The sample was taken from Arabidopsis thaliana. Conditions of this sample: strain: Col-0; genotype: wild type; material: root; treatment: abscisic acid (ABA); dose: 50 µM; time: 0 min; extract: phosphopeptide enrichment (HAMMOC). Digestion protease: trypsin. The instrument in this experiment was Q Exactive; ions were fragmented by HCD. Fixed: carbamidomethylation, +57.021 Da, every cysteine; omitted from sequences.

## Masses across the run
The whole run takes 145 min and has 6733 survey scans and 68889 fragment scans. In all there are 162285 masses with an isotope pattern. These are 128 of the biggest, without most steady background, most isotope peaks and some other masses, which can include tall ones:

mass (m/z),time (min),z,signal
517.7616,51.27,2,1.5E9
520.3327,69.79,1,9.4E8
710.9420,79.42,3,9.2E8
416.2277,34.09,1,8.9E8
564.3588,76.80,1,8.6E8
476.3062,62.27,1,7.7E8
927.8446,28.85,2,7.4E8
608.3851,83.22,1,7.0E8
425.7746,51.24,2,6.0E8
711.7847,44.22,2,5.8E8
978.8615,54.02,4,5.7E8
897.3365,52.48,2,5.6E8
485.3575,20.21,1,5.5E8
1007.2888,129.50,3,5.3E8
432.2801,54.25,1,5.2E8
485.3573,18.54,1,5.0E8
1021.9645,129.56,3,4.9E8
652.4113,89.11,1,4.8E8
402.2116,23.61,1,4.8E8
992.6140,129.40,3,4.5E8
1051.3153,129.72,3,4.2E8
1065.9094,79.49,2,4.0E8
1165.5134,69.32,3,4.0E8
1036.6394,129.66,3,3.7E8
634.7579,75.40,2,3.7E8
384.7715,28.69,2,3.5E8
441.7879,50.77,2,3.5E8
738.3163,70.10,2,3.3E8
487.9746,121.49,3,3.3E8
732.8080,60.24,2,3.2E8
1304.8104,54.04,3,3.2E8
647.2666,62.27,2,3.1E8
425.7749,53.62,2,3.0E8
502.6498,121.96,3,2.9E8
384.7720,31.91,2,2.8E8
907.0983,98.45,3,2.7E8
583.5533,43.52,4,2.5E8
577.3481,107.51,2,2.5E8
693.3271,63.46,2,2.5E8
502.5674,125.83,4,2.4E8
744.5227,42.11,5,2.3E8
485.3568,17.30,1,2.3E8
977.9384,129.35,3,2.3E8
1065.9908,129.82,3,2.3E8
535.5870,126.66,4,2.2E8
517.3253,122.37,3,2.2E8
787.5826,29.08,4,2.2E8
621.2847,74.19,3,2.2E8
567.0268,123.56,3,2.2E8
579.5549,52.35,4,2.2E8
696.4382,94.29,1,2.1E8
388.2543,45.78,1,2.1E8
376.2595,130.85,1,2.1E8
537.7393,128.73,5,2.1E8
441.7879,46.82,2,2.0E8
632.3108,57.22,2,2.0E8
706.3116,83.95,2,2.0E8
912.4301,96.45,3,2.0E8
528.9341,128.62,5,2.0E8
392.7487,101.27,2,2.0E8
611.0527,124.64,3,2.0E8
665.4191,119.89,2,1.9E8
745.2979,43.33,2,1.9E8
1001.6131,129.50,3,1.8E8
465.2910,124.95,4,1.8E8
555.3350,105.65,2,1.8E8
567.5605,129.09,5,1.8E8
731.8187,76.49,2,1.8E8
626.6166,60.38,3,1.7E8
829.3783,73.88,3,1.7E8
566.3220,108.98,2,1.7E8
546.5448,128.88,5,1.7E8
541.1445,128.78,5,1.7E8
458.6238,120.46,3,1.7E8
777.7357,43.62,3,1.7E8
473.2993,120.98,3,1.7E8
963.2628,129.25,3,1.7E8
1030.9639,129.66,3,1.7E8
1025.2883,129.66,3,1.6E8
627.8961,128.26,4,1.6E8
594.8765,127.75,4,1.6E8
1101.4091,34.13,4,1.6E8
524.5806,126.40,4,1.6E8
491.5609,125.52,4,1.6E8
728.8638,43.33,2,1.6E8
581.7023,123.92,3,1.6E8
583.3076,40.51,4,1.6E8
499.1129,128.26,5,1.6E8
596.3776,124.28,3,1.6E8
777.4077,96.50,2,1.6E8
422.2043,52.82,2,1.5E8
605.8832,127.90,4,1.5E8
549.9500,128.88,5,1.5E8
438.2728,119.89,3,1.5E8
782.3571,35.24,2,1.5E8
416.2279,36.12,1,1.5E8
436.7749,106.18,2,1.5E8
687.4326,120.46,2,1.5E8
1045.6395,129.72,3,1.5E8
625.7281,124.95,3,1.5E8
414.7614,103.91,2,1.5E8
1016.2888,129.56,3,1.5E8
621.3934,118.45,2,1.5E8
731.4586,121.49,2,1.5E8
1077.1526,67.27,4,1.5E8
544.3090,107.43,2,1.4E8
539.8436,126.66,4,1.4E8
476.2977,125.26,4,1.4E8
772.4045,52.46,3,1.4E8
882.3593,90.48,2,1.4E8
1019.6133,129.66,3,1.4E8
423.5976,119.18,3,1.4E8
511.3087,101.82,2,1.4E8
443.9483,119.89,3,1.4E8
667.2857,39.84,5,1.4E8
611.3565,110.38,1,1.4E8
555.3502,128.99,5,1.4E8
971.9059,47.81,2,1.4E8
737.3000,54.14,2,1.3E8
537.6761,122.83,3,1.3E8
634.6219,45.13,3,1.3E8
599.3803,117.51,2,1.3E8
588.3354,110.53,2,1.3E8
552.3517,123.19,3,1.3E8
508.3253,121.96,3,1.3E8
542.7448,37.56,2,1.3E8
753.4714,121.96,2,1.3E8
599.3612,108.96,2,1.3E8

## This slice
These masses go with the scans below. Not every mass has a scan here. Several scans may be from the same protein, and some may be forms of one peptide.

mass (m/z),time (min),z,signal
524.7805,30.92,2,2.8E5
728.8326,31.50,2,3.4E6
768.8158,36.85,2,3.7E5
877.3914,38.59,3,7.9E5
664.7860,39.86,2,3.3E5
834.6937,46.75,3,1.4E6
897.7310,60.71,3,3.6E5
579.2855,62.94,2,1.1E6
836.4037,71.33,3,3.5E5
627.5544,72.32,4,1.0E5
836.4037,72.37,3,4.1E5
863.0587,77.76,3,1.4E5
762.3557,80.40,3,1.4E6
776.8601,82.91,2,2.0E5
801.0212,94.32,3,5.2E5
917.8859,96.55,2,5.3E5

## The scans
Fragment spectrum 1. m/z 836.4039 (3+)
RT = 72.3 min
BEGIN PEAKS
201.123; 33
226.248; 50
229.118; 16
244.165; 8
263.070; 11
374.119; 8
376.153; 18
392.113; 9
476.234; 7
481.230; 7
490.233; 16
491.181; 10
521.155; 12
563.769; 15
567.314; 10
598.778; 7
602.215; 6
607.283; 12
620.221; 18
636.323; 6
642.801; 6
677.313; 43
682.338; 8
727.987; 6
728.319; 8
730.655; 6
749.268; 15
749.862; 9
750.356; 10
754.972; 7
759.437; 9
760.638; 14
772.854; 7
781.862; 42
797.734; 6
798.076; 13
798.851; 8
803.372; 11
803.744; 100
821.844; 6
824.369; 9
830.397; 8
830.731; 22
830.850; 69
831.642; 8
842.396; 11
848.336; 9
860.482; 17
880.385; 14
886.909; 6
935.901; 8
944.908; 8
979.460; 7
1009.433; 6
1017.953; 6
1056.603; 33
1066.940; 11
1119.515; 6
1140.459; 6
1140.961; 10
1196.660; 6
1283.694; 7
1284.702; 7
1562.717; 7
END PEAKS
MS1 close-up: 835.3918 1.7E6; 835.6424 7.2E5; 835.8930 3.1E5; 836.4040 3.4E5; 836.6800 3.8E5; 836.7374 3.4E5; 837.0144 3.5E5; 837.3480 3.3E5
Suggested sequence: RPETPSSSHFSAS(ph)PVTSSSPLLR (0.90)
Protein: Kinesin-like protein KIN-7C, mitochondrial (KIN7C, Q8W5R6)
Assigned peaks: b9-H2O++ at 481.23; b9++ at 490.23; b10++ at 563.77; b11++ at 607.28; b12++ at 642.80; b13-H3PO4++ at 677.31; y13-H2O++ at 682.34; y7 at 759.44; p-H3PO4+++ at 803.74; b15++ at 824.37; p-H2O+++ at 830.40; p-NH3+++ at 830.73; b8 at 842.40; y8 at 860.48; b9 at 979.46; y10 at 1056.60; y12-H3PO4 at 1196.66; y13-H3PO4 at 1283.69; y13-H3PO4 13C at 1284.70

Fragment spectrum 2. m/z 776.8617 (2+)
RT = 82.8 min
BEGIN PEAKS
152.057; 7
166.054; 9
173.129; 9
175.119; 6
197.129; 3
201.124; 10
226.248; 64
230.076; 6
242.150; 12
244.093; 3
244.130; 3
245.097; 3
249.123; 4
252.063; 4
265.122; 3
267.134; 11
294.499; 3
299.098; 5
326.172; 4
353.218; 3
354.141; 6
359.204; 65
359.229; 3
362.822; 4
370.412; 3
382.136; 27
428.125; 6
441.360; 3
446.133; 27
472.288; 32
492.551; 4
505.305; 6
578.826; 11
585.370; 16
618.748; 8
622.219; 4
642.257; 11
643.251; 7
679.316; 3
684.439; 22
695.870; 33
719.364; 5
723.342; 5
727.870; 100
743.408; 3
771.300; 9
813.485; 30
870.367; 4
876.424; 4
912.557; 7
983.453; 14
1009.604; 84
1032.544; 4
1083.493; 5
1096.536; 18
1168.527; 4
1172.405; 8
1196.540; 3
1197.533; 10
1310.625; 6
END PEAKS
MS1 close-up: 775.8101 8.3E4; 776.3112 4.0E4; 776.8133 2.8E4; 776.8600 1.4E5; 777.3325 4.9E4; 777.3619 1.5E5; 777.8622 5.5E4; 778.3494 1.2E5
Suggested sequence: GS(ph)GDM(ox)PVEVILPSR (0.99)
Protein: TORTIFOLIA1-like protein 1 (TOR1L1, F4I6M4)
Assigned peaks: y1 at 175.12; internal-PV at 197.13; internal-M(ox)P at 245.10; b4-H3PO4 at 299.10; internal-PVE at 326.17; y3 at 359.20; b5-H3PO4 at 446.13; y4 at 472.29; y9++ at 505.31; y10++ at 578.83; y5 at 585.37; b7-H3PO4 at 642.26; y6 at 684.44; p-H3PO4++ at 727.87; b8-H3PO4 at 771.30; y7 at 813.49; b9-H3PO4 at 870.37; y8 at 912.56; b10-H3PO4 at 983.45; y9 at 1009.60; b11-H3PO4 at 1096.54

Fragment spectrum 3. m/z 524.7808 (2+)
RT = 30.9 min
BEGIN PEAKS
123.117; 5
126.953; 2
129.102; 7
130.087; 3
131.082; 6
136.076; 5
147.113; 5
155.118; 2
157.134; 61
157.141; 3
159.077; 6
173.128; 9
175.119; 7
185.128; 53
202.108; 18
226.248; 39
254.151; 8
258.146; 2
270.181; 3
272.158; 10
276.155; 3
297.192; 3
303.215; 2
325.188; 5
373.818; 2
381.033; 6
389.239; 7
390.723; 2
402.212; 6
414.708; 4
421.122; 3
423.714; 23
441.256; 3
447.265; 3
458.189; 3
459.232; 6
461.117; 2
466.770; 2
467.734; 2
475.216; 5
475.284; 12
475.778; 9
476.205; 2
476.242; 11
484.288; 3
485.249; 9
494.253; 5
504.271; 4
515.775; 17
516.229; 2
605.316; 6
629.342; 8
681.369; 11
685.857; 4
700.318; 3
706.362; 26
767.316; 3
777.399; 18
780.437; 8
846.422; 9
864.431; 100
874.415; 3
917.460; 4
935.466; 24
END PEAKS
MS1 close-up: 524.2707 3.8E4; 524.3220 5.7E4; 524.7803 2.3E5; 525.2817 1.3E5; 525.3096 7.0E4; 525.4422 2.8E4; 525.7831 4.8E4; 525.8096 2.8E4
Suggested sequence: LASATTDLEK (0.99)
Protein: ATP synthase subunit delta', mitochondrial (At5g47030, Q96252)
Assigned peaks: y1-H2O at 129.10; y1-NH3 at 130.09; internal-AS-CO at 131.08; y1 at 147.11; a2 at 157.13; internal-AS at 159.08; b2 at 185.13; b3-H2O at 254.15; y2-H2O at 258.15; b3 at 272.16; y2 at 276.16; b4-H2O at 325.19; y3 at 389.24; y8-H2O++ at 423.71; y9-H2O++ at 459.23; y4 at 504.27; p-H2O++ at 515.78; y5 at 605.32; y6 at 706.36; y7 at 777.40; y8-H2O at 846.42; y8 at 864.43; y9-H2O at 917.46; y9 at 935.47

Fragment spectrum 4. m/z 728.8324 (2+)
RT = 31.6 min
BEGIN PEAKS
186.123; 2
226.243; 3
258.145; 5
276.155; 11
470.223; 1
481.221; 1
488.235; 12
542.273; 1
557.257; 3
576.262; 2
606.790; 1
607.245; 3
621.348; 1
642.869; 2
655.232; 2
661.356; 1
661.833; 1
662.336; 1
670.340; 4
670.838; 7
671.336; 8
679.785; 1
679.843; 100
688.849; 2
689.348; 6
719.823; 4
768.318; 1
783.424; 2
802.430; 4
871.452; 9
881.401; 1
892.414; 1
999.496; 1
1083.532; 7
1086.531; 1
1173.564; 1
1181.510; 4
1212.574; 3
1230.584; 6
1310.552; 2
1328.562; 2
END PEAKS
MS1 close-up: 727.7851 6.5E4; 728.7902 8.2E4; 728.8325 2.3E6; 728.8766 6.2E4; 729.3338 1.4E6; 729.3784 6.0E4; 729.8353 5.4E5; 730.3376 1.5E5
Suggested sequence: KGSSSEILS(ph)PDEK (0.99)
Protein: LRR receptor-like serine/threonine-protein kinase GHR1 (GHR1, C0LGQ9)
Assigned peaks: b2 at 186.12; y2-H2O at 258.15; y2 at 276.16; y4-H2O at 470.22; y4 at 488.24; b11-H3PO4++ at 542.27; y5-H3PO4 at 557.26; b6 at 576.26; b12-H3PO4++ at 606.79; y5 at 655.23; a7 at 661.36; y6-H3PO4 at 670.34; b7-H2O at 671.34; p-H3PO4++ at 679.84; b7 at 689.35; p-H2O++ at 719.82; y6 at 768.32; y7-H3PO4 at 783.42; b8 at 802.43; b9-H3PO4 at 871.45; y7 at 881.40; y9-H3PO4 at 999.50; b11-H3PO4 at 1083.53; y10-H3PO4 at 1086.53; y11-H3PO4 at 1173.56; b11 at 1181.51; b12-H3PO4 at 1212.57; y12-H3PO4 at 1230.58; b12 at 1310.55; y12 at 1328.56

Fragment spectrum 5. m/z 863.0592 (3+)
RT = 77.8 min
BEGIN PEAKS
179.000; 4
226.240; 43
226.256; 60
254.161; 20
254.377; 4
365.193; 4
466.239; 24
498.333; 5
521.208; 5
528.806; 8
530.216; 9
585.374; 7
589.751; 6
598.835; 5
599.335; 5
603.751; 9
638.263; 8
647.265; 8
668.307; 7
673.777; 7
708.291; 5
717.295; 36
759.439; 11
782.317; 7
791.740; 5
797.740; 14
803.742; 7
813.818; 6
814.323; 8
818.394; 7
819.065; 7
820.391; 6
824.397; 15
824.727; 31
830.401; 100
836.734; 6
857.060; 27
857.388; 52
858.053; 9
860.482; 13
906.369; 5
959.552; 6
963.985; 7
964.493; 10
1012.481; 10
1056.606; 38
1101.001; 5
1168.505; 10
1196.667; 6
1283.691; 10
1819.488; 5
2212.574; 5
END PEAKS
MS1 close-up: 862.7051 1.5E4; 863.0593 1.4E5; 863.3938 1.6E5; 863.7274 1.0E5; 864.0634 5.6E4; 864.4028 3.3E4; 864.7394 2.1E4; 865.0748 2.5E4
Against scan 1, this peptide measures about 79.97 Da heavier. Shared peaks include scan 1's y7, y8 and y10. Shifted by that mass, divided by the ion's charge: that scan's b9++ to 530.22, b10++ to 603.75, b11++ to 647.27.
Suggested sequence: RPET(ph)PSSSHFSAS(ph)PVTSSSPLLR (0.70); alternatively RPET(ph)PSSSHFS(ph)ASPVTSSSPLLR (0.10); alternatively RPETPSSS(ph)HFSAS(ph)PVTSSSPLLR (0.05)
Protein: Kinesin-like protein KIN-7C, mitochondrial (KIN7C, Q8W5R6)
Assigned peaks (top candidate): b2 at 254.16; b3-H2O at 365.19; b4-H3PO4 at 466.24; b9-H2O++ at 521.21; y10++ at 528.81; b9++ at 530.22; y5 at 585.37; y12-H3PO4++ at 598.84; y12-H3PO4++ 13C at 599.34; b10++ at 603.75; b11-H2O++ at 638.26; b11++ at 647.27; b12-H2O++ at 673.78; b13-H3PO4++ at 717.30; y7 at 759.44; b8-H3PO4 at 824.40; p-H3PO4+++ at 830.40; p-H2O+++ at 857.06; p-NH3+++ at 857.39; y8 at 860.48; y9 at 959.55; y19++ at 1012.48; y10 at 1056.61; y12-H3PO4 at 1196.67; y13-H3PO4 at 1283.69

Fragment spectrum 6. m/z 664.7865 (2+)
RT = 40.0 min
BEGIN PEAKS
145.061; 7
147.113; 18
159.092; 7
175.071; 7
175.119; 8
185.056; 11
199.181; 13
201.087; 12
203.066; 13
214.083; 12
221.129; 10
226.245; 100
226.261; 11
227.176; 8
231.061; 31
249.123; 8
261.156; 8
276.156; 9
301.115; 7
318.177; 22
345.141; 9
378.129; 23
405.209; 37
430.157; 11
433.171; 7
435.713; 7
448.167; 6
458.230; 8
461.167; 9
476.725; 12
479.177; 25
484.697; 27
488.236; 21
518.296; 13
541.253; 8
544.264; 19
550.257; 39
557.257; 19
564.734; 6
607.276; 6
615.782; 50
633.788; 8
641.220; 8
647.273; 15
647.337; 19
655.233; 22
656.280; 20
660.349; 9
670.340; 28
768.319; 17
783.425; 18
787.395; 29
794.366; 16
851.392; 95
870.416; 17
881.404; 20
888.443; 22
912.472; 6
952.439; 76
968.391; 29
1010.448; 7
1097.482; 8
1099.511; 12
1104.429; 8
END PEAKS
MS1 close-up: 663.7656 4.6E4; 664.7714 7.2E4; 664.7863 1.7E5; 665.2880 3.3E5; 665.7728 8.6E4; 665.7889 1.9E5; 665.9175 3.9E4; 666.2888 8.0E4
Against scan 4, this peptide measures about 128.09 Da lighter. Recurring here: scan 4's y2, y4, y5, y6 and y7. Moved by the same mass: scan 4's b6 to 448.17 (b5 here).
Suggested sequence: GSSSEILS(ph)PDEK (0.99)
Protein: LRR receptor-like serine/threonine-protein kinase GHR1 (GHR1, C0LGQ9)
Assigned peaks: b2 at 145.06; y1 at 147.11; b3-H2O at 214.08; y2 at 276.16; b4-H2O at 301.12; b5-H2O at 430.16; b5 at 448.17; y4 at 488.24; y5-H3PO4 at 557.26; y5 at 655.23; y6-H3PO4 at 670.34; y6 at 768.32; y7-H3PO4 at 783.43; y7 at 881.40; y8-H3PO4 at 912.47; y8 at 1010.45; y9 at 1097.48

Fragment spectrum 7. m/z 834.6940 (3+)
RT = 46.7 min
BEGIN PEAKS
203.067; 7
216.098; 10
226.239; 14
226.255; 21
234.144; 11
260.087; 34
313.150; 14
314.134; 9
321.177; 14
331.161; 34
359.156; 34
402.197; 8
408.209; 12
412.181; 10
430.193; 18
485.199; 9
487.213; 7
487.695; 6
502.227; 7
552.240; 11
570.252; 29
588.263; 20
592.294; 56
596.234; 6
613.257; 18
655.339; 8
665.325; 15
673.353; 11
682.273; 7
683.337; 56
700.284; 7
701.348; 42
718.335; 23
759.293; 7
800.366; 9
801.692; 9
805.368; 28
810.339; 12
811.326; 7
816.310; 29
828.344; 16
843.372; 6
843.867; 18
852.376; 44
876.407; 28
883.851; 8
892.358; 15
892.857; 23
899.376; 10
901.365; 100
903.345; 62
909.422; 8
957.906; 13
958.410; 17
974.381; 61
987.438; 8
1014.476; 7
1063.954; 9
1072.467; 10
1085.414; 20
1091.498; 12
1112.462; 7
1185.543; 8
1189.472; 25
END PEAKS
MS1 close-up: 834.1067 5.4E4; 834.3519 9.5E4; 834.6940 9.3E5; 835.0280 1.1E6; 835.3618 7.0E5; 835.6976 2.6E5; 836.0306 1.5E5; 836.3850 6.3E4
Suggested sequence: SDGVAGTLPTDGNQSQASGS(ph)PSSSSK (0.99)
Protein: Kinesin-like protein KIN-7C, mitochondrial (KIN7C, Q8W5R6)
Assigned peaks: b2 at 203.07; internal-QS at 216.10; y2 at 234.14; b3 at 260.09; internal-PTD at 314.13; y3 at 321.18; y7-H3PO4++ at 331.16; b4 at 359.16; a5 at 402.20; y4 at 408.21; b5-H2O at 412.18; b5 at 430.19; internal-PTDGN at 485.20; b6 at 487.21; y10++ at 487.70; b7-H2O at 570.25; b7 at 588.26; y6 at 592.29; internal-PTDGNQ at 613.26; a8 at 673.35; b8-H2O at 683.34; b8 at 701.35; y8-H3PO4 at 718.34; y7 at 759.29; y9-H3PO4 at 805.37; y8 at 816.31; y18-H3PO4++ at 852.38; y10-H3PO4 at 876.41; y18-H2O++ at 892.36; y18-NH3++ at 892.86; y18++ at 901.37; y9 at 903.35; y19++ at 957.91; y19++ 13C at 958.41; y10 at 974.38; b11 at 1014.48; y22-NH3++ at 1063.95; y22++ at 1072.47; y11-NH3 at 1085.41; y12-H3PO4 at 1091.50; b13 at 1185.54; y12 at 1189.47

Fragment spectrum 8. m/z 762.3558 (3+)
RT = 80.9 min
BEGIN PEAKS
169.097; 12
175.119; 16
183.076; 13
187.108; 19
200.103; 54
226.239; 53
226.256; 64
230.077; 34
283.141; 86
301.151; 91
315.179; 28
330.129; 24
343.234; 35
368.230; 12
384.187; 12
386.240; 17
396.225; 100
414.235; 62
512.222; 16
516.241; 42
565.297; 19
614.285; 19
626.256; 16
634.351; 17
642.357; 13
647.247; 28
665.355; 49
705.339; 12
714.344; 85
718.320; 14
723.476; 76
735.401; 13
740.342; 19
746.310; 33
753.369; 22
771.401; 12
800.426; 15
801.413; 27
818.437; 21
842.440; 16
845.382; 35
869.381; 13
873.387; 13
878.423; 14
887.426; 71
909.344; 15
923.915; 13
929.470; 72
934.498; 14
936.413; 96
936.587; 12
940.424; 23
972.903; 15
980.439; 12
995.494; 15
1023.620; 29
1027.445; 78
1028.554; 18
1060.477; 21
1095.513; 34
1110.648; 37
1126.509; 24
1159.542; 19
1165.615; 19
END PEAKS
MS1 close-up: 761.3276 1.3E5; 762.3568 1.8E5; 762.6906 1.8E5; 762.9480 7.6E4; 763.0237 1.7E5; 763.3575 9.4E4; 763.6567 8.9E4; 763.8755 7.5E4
Suggested sequence: AQTIPSGSGGGM(ox)VVSAEDLVAS(ph)R (0.99)
Protein: LRR receptor-like serine/threonine-protein kinase GHR1 (GHR1, C0LGQ9)
Assigned peaks: internal-VS-H2O at 169.10; y1 at 175.12; b2-NH3 at 183.08; internal-VS at 187.11; b2 at 200.10; b3-H2O at 283.14; b3 at 301.15; y3-H3PO4 at 315.18; a4 at 386.24; b4-H2O at 396.23; b4 at 414.24; y4 at 512.22; y6-H3PO4 at 642.36; y7-H3PO4 at 771.40; y8-H3PO4 at 842.44; y7 at 869.38; y19-H3PO4++ at 887.43; y9-H3PO4 at 929.47; y19++ at 936.41; y9 at 1027.45; b12 at 1060.48; y10 at 1126.51; b13 at 1159.54

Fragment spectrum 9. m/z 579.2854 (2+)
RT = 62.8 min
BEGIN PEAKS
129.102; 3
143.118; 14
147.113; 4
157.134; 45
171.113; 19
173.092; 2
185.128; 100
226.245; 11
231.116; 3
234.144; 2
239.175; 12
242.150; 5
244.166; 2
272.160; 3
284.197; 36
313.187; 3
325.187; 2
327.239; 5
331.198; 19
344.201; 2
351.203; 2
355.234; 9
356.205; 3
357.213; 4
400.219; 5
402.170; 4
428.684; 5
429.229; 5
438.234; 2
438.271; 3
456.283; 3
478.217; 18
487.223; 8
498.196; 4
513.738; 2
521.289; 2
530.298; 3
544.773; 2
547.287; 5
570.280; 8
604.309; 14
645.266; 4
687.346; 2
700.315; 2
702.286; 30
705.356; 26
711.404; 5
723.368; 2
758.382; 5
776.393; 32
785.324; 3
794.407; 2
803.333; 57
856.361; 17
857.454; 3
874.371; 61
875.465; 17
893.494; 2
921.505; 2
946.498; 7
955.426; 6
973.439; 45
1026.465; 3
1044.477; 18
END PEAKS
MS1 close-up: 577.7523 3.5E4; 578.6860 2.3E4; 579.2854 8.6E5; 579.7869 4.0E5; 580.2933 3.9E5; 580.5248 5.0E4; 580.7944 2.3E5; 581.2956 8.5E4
Suggested sequence: LAVATGFS(ph)PSK (0.99)
Protein: LRR receptor-like serine/threonine-protein kinase GHR1 (GHR1, C0LGQ9)
Assigned peaks: y1-H2O at 129.10; internal-AV-CO at 143.12; y1 at 147.11; a2 at 157.13; internal-AV at 171.11; internal-AT at 173.09; b2 at 185.13; y2 at 234.14; internal-AVA at 242.15; internal-VAT at 272.16; b3 at 284.20; y3-H2O at 313.19; a4 at 327.24; y3 at 331.20; b4 at 355.23; y4-H3PO4 at 400.22; y7++ at 402.17; y8-H2O++ at 428.68; y9-H3PO4++ at 438.23; b5-H2O at 438.27; b5 at 456.28; y9-H2O++ at 478.22; y9++ at 487.22; y4 at 498.20; y10-H2O++ at 513.74; p-H3PO4++ at 530.30; y5-H3PO4 at 547.29; p-H2O++ at 570.28; y6-H3PO4 at 604.31; y5 at 645.27; y6 at 702.29; y7-H3PO4 at 705.36; y8-H3PO4 at 776.39; y7-H2O at 785.32; y7 at 803.33; y8-H2O at 856.36; y8 at 874.37; y9-H3PO4 at 875.47; y10-H3PO4 at 946.50; y9-H2O at 955.43; y9 at 973.44; y10-H2O at 1026.47; y10 at 1044.48

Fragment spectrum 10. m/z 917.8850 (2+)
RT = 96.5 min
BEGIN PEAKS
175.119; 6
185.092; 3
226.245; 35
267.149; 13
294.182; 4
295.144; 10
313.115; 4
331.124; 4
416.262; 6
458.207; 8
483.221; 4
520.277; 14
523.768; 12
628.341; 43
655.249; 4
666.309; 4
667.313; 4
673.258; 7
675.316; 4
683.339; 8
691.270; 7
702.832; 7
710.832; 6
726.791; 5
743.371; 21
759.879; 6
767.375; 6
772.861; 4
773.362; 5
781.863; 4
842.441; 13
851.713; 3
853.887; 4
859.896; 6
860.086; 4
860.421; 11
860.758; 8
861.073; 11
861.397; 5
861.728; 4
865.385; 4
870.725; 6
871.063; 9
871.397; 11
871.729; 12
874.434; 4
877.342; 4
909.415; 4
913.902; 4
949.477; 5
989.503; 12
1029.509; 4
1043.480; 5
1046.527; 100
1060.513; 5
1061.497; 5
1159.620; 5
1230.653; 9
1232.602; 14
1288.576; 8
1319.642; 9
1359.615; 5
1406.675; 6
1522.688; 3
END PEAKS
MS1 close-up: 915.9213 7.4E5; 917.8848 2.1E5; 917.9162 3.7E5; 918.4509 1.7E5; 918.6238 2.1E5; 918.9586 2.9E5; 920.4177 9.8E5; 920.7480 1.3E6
Suggested sequence: SSSS(ph)SSWGFVDPDLQR (0.50); alternatively SSS(ph)SSSWGFVDPDLQR (0.30); alternatively S(ph)SSSSSWGFVDPDLQR (0.10); alternatively SS(ph)SSSSWGFVDPDLQR (0.05)
Protein: DUF3511 domain protein (DUF3511) (At2g19460, A0A1P8B2T9)
Assigned peaks (top candidate): y1 at 175.12; b4-H3PO4 at 331.12; y3 at 416.26; y9++ at 523.77; y5 at 628.34; b7-H3PO4 at 691.27; y6 at 743.37; y14-H3PO4++ at 781.86; y7 at 842.44; y8 at 989.50; y9-NH3 at 1029.51; y9 at 1046.53; y10 at 1232.60; y11 at 1319.64; y12 at 1406.68

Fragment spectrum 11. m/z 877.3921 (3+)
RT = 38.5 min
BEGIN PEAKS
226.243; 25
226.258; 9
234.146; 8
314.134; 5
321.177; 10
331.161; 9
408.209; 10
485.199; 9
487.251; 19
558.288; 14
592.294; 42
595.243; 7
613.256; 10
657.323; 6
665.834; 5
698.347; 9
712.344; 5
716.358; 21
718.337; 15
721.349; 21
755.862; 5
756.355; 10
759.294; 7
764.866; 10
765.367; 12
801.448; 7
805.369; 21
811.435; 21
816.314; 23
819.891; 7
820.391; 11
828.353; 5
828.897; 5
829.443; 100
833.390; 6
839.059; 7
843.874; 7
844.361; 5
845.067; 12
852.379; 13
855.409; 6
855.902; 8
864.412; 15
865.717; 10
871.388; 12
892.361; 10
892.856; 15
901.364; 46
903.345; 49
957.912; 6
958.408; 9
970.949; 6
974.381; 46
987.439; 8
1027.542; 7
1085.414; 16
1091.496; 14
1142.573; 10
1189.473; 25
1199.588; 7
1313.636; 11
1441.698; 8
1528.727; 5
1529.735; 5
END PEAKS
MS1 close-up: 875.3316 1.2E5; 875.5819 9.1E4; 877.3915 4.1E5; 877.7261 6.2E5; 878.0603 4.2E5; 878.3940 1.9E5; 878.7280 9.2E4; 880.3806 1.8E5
Relative to scan 7, the neutral mass is about 128.09 Da heavier. Recurring here: that scan's y6, y7, y8, y9, y10, y12, y18++ and y19++. Moved by the same mass: scan 7's b2 to 331.16 (b3 here), b4 to 487.25 (b5 here), b5 to 558.29 (b6 here), b7 to 716.36 (b8 here), b8 to 829.44 (b9 here).
Suggested sequence: KSDGVAGTLPTDGNQSQASGS(ph)PSSSSK (0.99)
Protein: Kinesin-like protein KIN-7C, mitochondrial (KIN7C, Q8W5R6)
Assigned peaks: y2 at 234.15; b3-NH3 at 314.13; y3 at 321.18; b3 at 331.16; y4 at 408.21; internal-PTDGN at 485.20; b5 at 487.25; b6 at 558.29; y6 at 592.29; y12++ at 595.24; internal-PTDGNQ at 613.26; b14++ at 657.32; b8-H2O at 698.35; b15-H2O++ at 712.34; b8 at 716.36; y8-H3PO4 at 718.34; b15++ at 721.35; b16-H2O++ at 755.86; b16-NH3++ at 756.36; y7 at 759.29; b16++ at 764.87; b16++ 13C at 765.37; a9 at 801.45; y9-H3PO4 at 805.37; b9-H2O at 811.44; y8 at 816.31; b17-H2O++ at 819.89; b17-H2O++ 13C at 820.39; b17++ at 828.90; b9 at 829.44; y18-H3PO4++ at 852.38; b18-H2O++ at 855.41; b18-NH3++ at 855.90; b18++ at 864.41; p-H2O+++ at 871.39; y18-H2O++ at 892.36; y18-NH3++ at 892.86; y18++ at 901.36; y9 at 903.35; y19++ at 957.91; y19++ 13C at 958.41; b21-H3PO4++ at 970.95; y10 at 974.38; b11 at 1027.54; y11-NH3 at 1085.41; y12-H3PO4 at 1091.50; b12 at 1142.57; y12 at 1189.47; b13 at 1199.59; b14 at 1313.64; b15 at 1441.70; b16 at 1528.73; b16 13C at 1529.74

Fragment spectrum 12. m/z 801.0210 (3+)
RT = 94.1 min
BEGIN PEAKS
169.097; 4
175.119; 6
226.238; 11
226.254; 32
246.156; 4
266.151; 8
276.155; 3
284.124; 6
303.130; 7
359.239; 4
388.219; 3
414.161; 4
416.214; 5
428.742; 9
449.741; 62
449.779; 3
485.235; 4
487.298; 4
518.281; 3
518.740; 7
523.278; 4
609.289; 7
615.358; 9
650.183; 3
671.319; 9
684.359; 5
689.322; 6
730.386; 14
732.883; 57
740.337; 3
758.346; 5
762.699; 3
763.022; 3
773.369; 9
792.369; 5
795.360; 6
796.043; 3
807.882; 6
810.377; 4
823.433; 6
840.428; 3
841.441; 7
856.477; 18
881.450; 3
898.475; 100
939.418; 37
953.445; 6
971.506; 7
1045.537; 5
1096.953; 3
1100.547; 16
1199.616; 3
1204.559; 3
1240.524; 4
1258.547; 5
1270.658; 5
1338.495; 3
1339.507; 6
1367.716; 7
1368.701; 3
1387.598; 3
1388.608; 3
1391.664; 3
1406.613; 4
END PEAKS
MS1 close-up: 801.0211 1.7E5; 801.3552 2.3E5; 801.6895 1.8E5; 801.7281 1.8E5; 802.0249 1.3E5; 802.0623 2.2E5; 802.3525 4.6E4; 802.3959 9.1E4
Suggested sequence: TSNLSWS(ph)PGSGDSFPADQQLAR (0.98)
Protein: LRR receptor-like serine/threonine-protein kinase GHR1 (GHR1, C0LGQ9)
Assigned peaks: internal-PA at 169.10; y1 at 175.12; y2 at 246.16; internal-PAD at 284.12; b3 at 303.13; y3 at 359.24; a4 at 388.22; internal-PGSGD at 414.16; b4 at 416.21; y8++ at 449.74; b5-H2O at 485.24; y4 at 487.30; y9++ at 523.28; y5 at 615.36; b6-H2O at 671.32; b6 at 689.32; y6 at 730.39; b7-H3PO4 at 758.35; y15++ at 773.37; y16-H3PO4++ at 807.88; y8-NH3 at 881.45; y8 at 898.48; y9 at 1045.54; b13-H2O at 1338.50; y13 at 1391.66

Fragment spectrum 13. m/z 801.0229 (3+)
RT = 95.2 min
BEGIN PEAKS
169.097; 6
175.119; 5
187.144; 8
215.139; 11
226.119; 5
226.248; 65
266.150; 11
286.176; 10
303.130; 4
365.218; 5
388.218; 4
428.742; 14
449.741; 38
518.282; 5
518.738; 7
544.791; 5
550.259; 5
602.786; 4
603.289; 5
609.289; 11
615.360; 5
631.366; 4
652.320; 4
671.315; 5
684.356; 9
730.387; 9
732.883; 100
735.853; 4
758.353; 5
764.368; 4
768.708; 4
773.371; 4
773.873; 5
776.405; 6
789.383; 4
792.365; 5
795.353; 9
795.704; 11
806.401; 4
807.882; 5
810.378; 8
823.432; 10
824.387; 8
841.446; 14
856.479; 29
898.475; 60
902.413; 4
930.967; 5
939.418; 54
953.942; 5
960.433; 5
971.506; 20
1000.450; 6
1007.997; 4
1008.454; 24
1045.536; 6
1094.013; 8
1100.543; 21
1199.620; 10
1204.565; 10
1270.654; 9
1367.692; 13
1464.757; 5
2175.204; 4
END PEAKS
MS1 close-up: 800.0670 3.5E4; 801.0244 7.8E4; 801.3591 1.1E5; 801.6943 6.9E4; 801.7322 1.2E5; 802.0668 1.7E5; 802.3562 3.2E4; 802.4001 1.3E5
Same precursor as scan 12. Recurring here: scan 12's b3, y1, y5, y6, y8, y8++, y9 and y15++.
Suggested sequence: TSNLSWS(ph)PGSGDSFPADQQLAR (0.65); alternatively TSNLSWSPGSGDS(ph)FPADQQLAR (0.10); alternatively TSNLSWSPGS(ph)GDSFPADQQLAR (0.05); alternatively TSNLS(ph)WSPGSGDSFPADQQLAR (0.05)
Protein: LRR receptor-like serine/threonine-protein kinase GHR1 (GHR1, C0LGQ9)
Assigned peaks (top candidate): y1 at 175.12; b3 at 303.13; y8++ at 449.74; y5 at 615.36; b6-H2O at 671.32; y6 at 730.39; b7-H3PO4 at 758.35; y15-H2O++ at 764.37; y15++ at 773.37; y15++ 13C at 773.87; p-NH3+++ at 795.35; y16-H3PO4++ at 807.88; y8 at 898.48; y9 at 1045.54

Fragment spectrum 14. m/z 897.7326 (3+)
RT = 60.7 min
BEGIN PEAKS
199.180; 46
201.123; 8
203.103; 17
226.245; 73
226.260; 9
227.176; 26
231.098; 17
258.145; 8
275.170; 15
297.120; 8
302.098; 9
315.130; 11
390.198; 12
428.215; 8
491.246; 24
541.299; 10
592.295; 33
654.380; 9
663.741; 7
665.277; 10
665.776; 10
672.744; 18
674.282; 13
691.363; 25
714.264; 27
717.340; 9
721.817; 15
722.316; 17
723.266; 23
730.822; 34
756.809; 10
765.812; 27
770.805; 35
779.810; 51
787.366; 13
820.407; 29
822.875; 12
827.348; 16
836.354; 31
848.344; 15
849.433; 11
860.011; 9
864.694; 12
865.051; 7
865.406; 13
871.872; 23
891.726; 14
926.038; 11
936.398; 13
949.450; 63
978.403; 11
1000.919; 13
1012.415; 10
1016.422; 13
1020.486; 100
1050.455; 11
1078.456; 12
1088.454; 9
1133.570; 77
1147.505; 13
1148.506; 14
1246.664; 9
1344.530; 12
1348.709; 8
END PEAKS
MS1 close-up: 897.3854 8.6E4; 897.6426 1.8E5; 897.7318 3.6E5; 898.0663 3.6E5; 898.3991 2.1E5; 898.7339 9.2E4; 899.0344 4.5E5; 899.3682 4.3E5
Suggested sequence: TEDKDKDT(ph)DTDTIIAEEVTTDQK (0.55); alternatively TEDKDKDTDT(ph)DTIIAEEVTTDQK (0.40)
Protein: DNA-binding protein BIN4 (BIN4, Q9FLU1)
Assigned peaks (top candidate): internal-II-CO at 199.18; internal-VT at 201.12; a2 at 203.10; internal-II at 227.18; b2 at 231.10; y2-NH3 at 258.15; y2 at 275.17; y3 at 390.20; y4 at 491.25; y5 at 592.30; b11-H2O++ at 663.74; b11++ at 672.74; b12-H3PO4++ at 674.28; y6 at 691.36; b12-H2O++ at 714.26; b6 at 717.34; b12++ at 723.27; b13-H3PO4++ at 730.82; b13-H2O++ at 770.81; b13++ at 779.81; b14-H3PO4++ at 787.37; y7 at 820.41; b15-H3PO4++ at 822.88; b14-H2O++ at 827.35; b14++ at 836.35; b15++ at 871.87; p-H2O+++ at 891.73; b16++ at 936.40; y8 at 949.45; b17++ at 1000.92; y9 at 1020.49; b18++ at 1050.46; y10 at 1133.57; y11 at 1246.66

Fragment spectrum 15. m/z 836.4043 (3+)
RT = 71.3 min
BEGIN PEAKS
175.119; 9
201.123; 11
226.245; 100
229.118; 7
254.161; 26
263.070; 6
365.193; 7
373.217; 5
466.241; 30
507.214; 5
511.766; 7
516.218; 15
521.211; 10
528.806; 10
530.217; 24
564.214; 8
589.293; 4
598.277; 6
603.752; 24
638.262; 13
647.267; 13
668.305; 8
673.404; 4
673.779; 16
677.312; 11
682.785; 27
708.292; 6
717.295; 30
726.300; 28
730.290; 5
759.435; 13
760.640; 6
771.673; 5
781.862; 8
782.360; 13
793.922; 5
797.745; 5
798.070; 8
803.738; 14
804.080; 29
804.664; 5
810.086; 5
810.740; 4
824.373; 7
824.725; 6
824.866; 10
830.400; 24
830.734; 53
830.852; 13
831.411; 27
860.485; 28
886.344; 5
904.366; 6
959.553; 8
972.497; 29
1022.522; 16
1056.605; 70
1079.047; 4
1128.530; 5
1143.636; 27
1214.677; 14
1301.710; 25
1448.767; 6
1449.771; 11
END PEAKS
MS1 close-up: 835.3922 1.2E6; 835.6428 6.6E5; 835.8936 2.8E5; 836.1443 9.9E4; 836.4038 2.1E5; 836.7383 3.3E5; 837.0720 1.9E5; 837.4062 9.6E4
Same precursor as scan 1. A modification may sit on another residue here, which would move the fragments between the two sites. Recurring here: scan 1's y7, y8 and y10.
Suggested sequence: RPET(ph)PSSSHFSASPVTSSSPLLR (0.98)
Protein: Kinesin-like protein KIN-7C, mitochondrial (KIN7C, Q8W5R6)
Assigned peaks: y1 at 175.12; internal-VT at 201.12; b2 at 254.16; b3-H2O at 365.19; b4-H3PO4 at 466.24; b9-H2O++ at 521.21; y10++ at 528.81; b9++ at 530.22; b4 at 564.21; b11-H3PO4++ at 598.28; b10++ at 603.75; b11-H2O++ at 638.26; b11++ at 647.27; b12-H2O++ at 673.78; b13-H3PO4++ at 677.31; b12++ at 682.79; b13-H2O++ at 717.30; b13++ at 726.30; b6-H2O at 730.29; y7 at 759.44; p-H3PO4+++ at 803.74; p-H2O+++ at 830.40; p-NH3+++ at 830.73; y8 at 860.49; y9 at 959.55; y19++ at 972.50; y10 at 1056.61; y11 at 1143.64; y12 at 1214.68; y13 at 1301.71; y14 at 1448.77

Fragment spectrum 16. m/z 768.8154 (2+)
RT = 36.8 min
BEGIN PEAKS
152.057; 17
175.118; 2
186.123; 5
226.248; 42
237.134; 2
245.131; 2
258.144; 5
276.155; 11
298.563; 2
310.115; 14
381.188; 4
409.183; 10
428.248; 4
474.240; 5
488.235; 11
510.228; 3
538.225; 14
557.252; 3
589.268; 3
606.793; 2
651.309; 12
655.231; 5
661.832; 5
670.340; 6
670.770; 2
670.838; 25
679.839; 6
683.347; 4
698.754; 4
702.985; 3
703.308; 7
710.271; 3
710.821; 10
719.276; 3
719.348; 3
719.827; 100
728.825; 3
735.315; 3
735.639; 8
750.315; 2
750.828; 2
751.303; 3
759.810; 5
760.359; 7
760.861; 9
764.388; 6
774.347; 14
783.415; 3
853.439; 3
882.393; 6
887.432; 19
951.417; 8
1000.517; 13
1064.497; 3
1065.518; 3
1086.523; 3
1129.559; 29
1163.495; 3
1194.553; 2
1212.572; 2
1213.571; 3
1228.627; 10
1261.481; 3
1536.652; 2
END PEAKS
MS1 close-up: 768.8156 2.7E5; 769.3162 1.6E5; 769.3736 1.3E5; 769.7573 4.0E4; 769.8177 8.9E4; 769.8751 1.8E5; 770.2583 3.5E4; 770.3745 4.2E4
Relative to scan 4, this peptide measures about 79.97 Da heavier. Recurring here: scan 4's b2, y2, y4 and y5. Moved by the same mass: scan 4's b8 to 882.39, b11 to 1261.48.
Suggested sequence: KGS(ph)SSEILS(ph)PDEK (0.70); alternatively KGSS(ph)SEILS(ph)PDEK (0.15); alternatively KGSSS(ph)EILS(ph)PDEK (0.10)
Protein: LRR receptor-like serine/threonine-protein kinase GHR1 (GHR1, C0LGQ9)
Assigned peaks (top candidate): b2 at 186.12; y2-H2O at 258.14; y2 at 276.16; y4 at 488.24; y5-H3PO4 at 557.25; y5 at 655.23; y6-H3PO4 at 670.34; p-H3PO4++ at 719.83; y6-H2O at 750.32; b7-H2O at 751.30; p-H2O++ at 759.81; y7-H3PO4 at 783.42; b8 at 882.39; b9-H3PO4 at 951.42; y10-H3PO4 at 1086.52; b11-H3PO4 at 1163.50; b11 at 1261.48

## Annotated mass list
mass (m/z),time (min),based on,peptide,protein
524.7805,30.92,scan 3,LASATTDLEK,At5g47030
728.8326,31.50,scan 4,KGSSSEILS(ph)PDEK,GHR1
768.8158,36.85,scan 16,KGS(ph)SSEILS(ph)PDEK (site uncertain),GHR1
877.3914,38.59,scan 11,KSDGVAGTLPTDGNQSQASGS(ph)PSSSSK,KIN7C
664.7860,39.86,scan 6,GSSSEILS(ph)PDEK,GHR1
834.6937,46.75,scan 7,SDGVAGTLPTDGNQSQASGS(ph)PSSSSK,KIN7C
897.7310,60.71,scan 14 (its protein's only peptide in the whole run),TEDKDKDT(ph)DTDTIIAEEVTTDQK (site uncertain),BIN4 (rests on one peptide)
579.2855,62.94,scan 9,LAVATGFS(ph)PSK,GHR1
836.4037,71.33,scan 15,RPET(ph)PSSSHFSASPVTSSSPLLR,KIN7C
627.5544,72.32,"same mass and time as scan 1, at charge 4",RPETPSSSHFSAS(ph)PVTSSSPLLR,KIN7C
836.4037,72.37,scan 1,RPETPSSSHFSAS(ph)PVTSSSPLLR,KIN7C
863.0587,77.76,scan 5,RPET(ph)PSSSHFSAS(ph)PVTSSSPLLR (site uncertain),KIN7C
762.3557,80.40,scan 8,AQTIPSGSGGGM(ox)VVSAEDLVAS(ph)R,GHR1
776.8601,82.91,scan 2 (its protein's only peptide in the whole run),GS(ph)GDM(ox)PVEVILPSR,TOR1L1 (rests on one peptide)
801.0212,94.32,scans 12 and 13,TSNLSWS(ph)PGSGDSFPADQQLAR,GHR1
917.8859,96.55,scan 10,SSSS(ph)SSWGFVDPDLQR (site uncertain),DUF3511 domain protein (DUF3511) (A0A1P8B2T9)

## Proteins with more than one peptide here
- Scans 1, 5, 7, 11 and 15: 3 peptides of Kinesin-like protein KIN-7C, mitochondrial (KIN7C, Q8W5R6). These scans cover residues 28-50 and 554-580 of its 890 residues.
- Scans 4, 6, 8, 9, 12, 13 and 16: 5 peptides of LRR receptor-like serine/threonine-protein kinase GHR1 (GHR1, C0LGQ9). These scans cover residues 673-741 of its 1053 residues.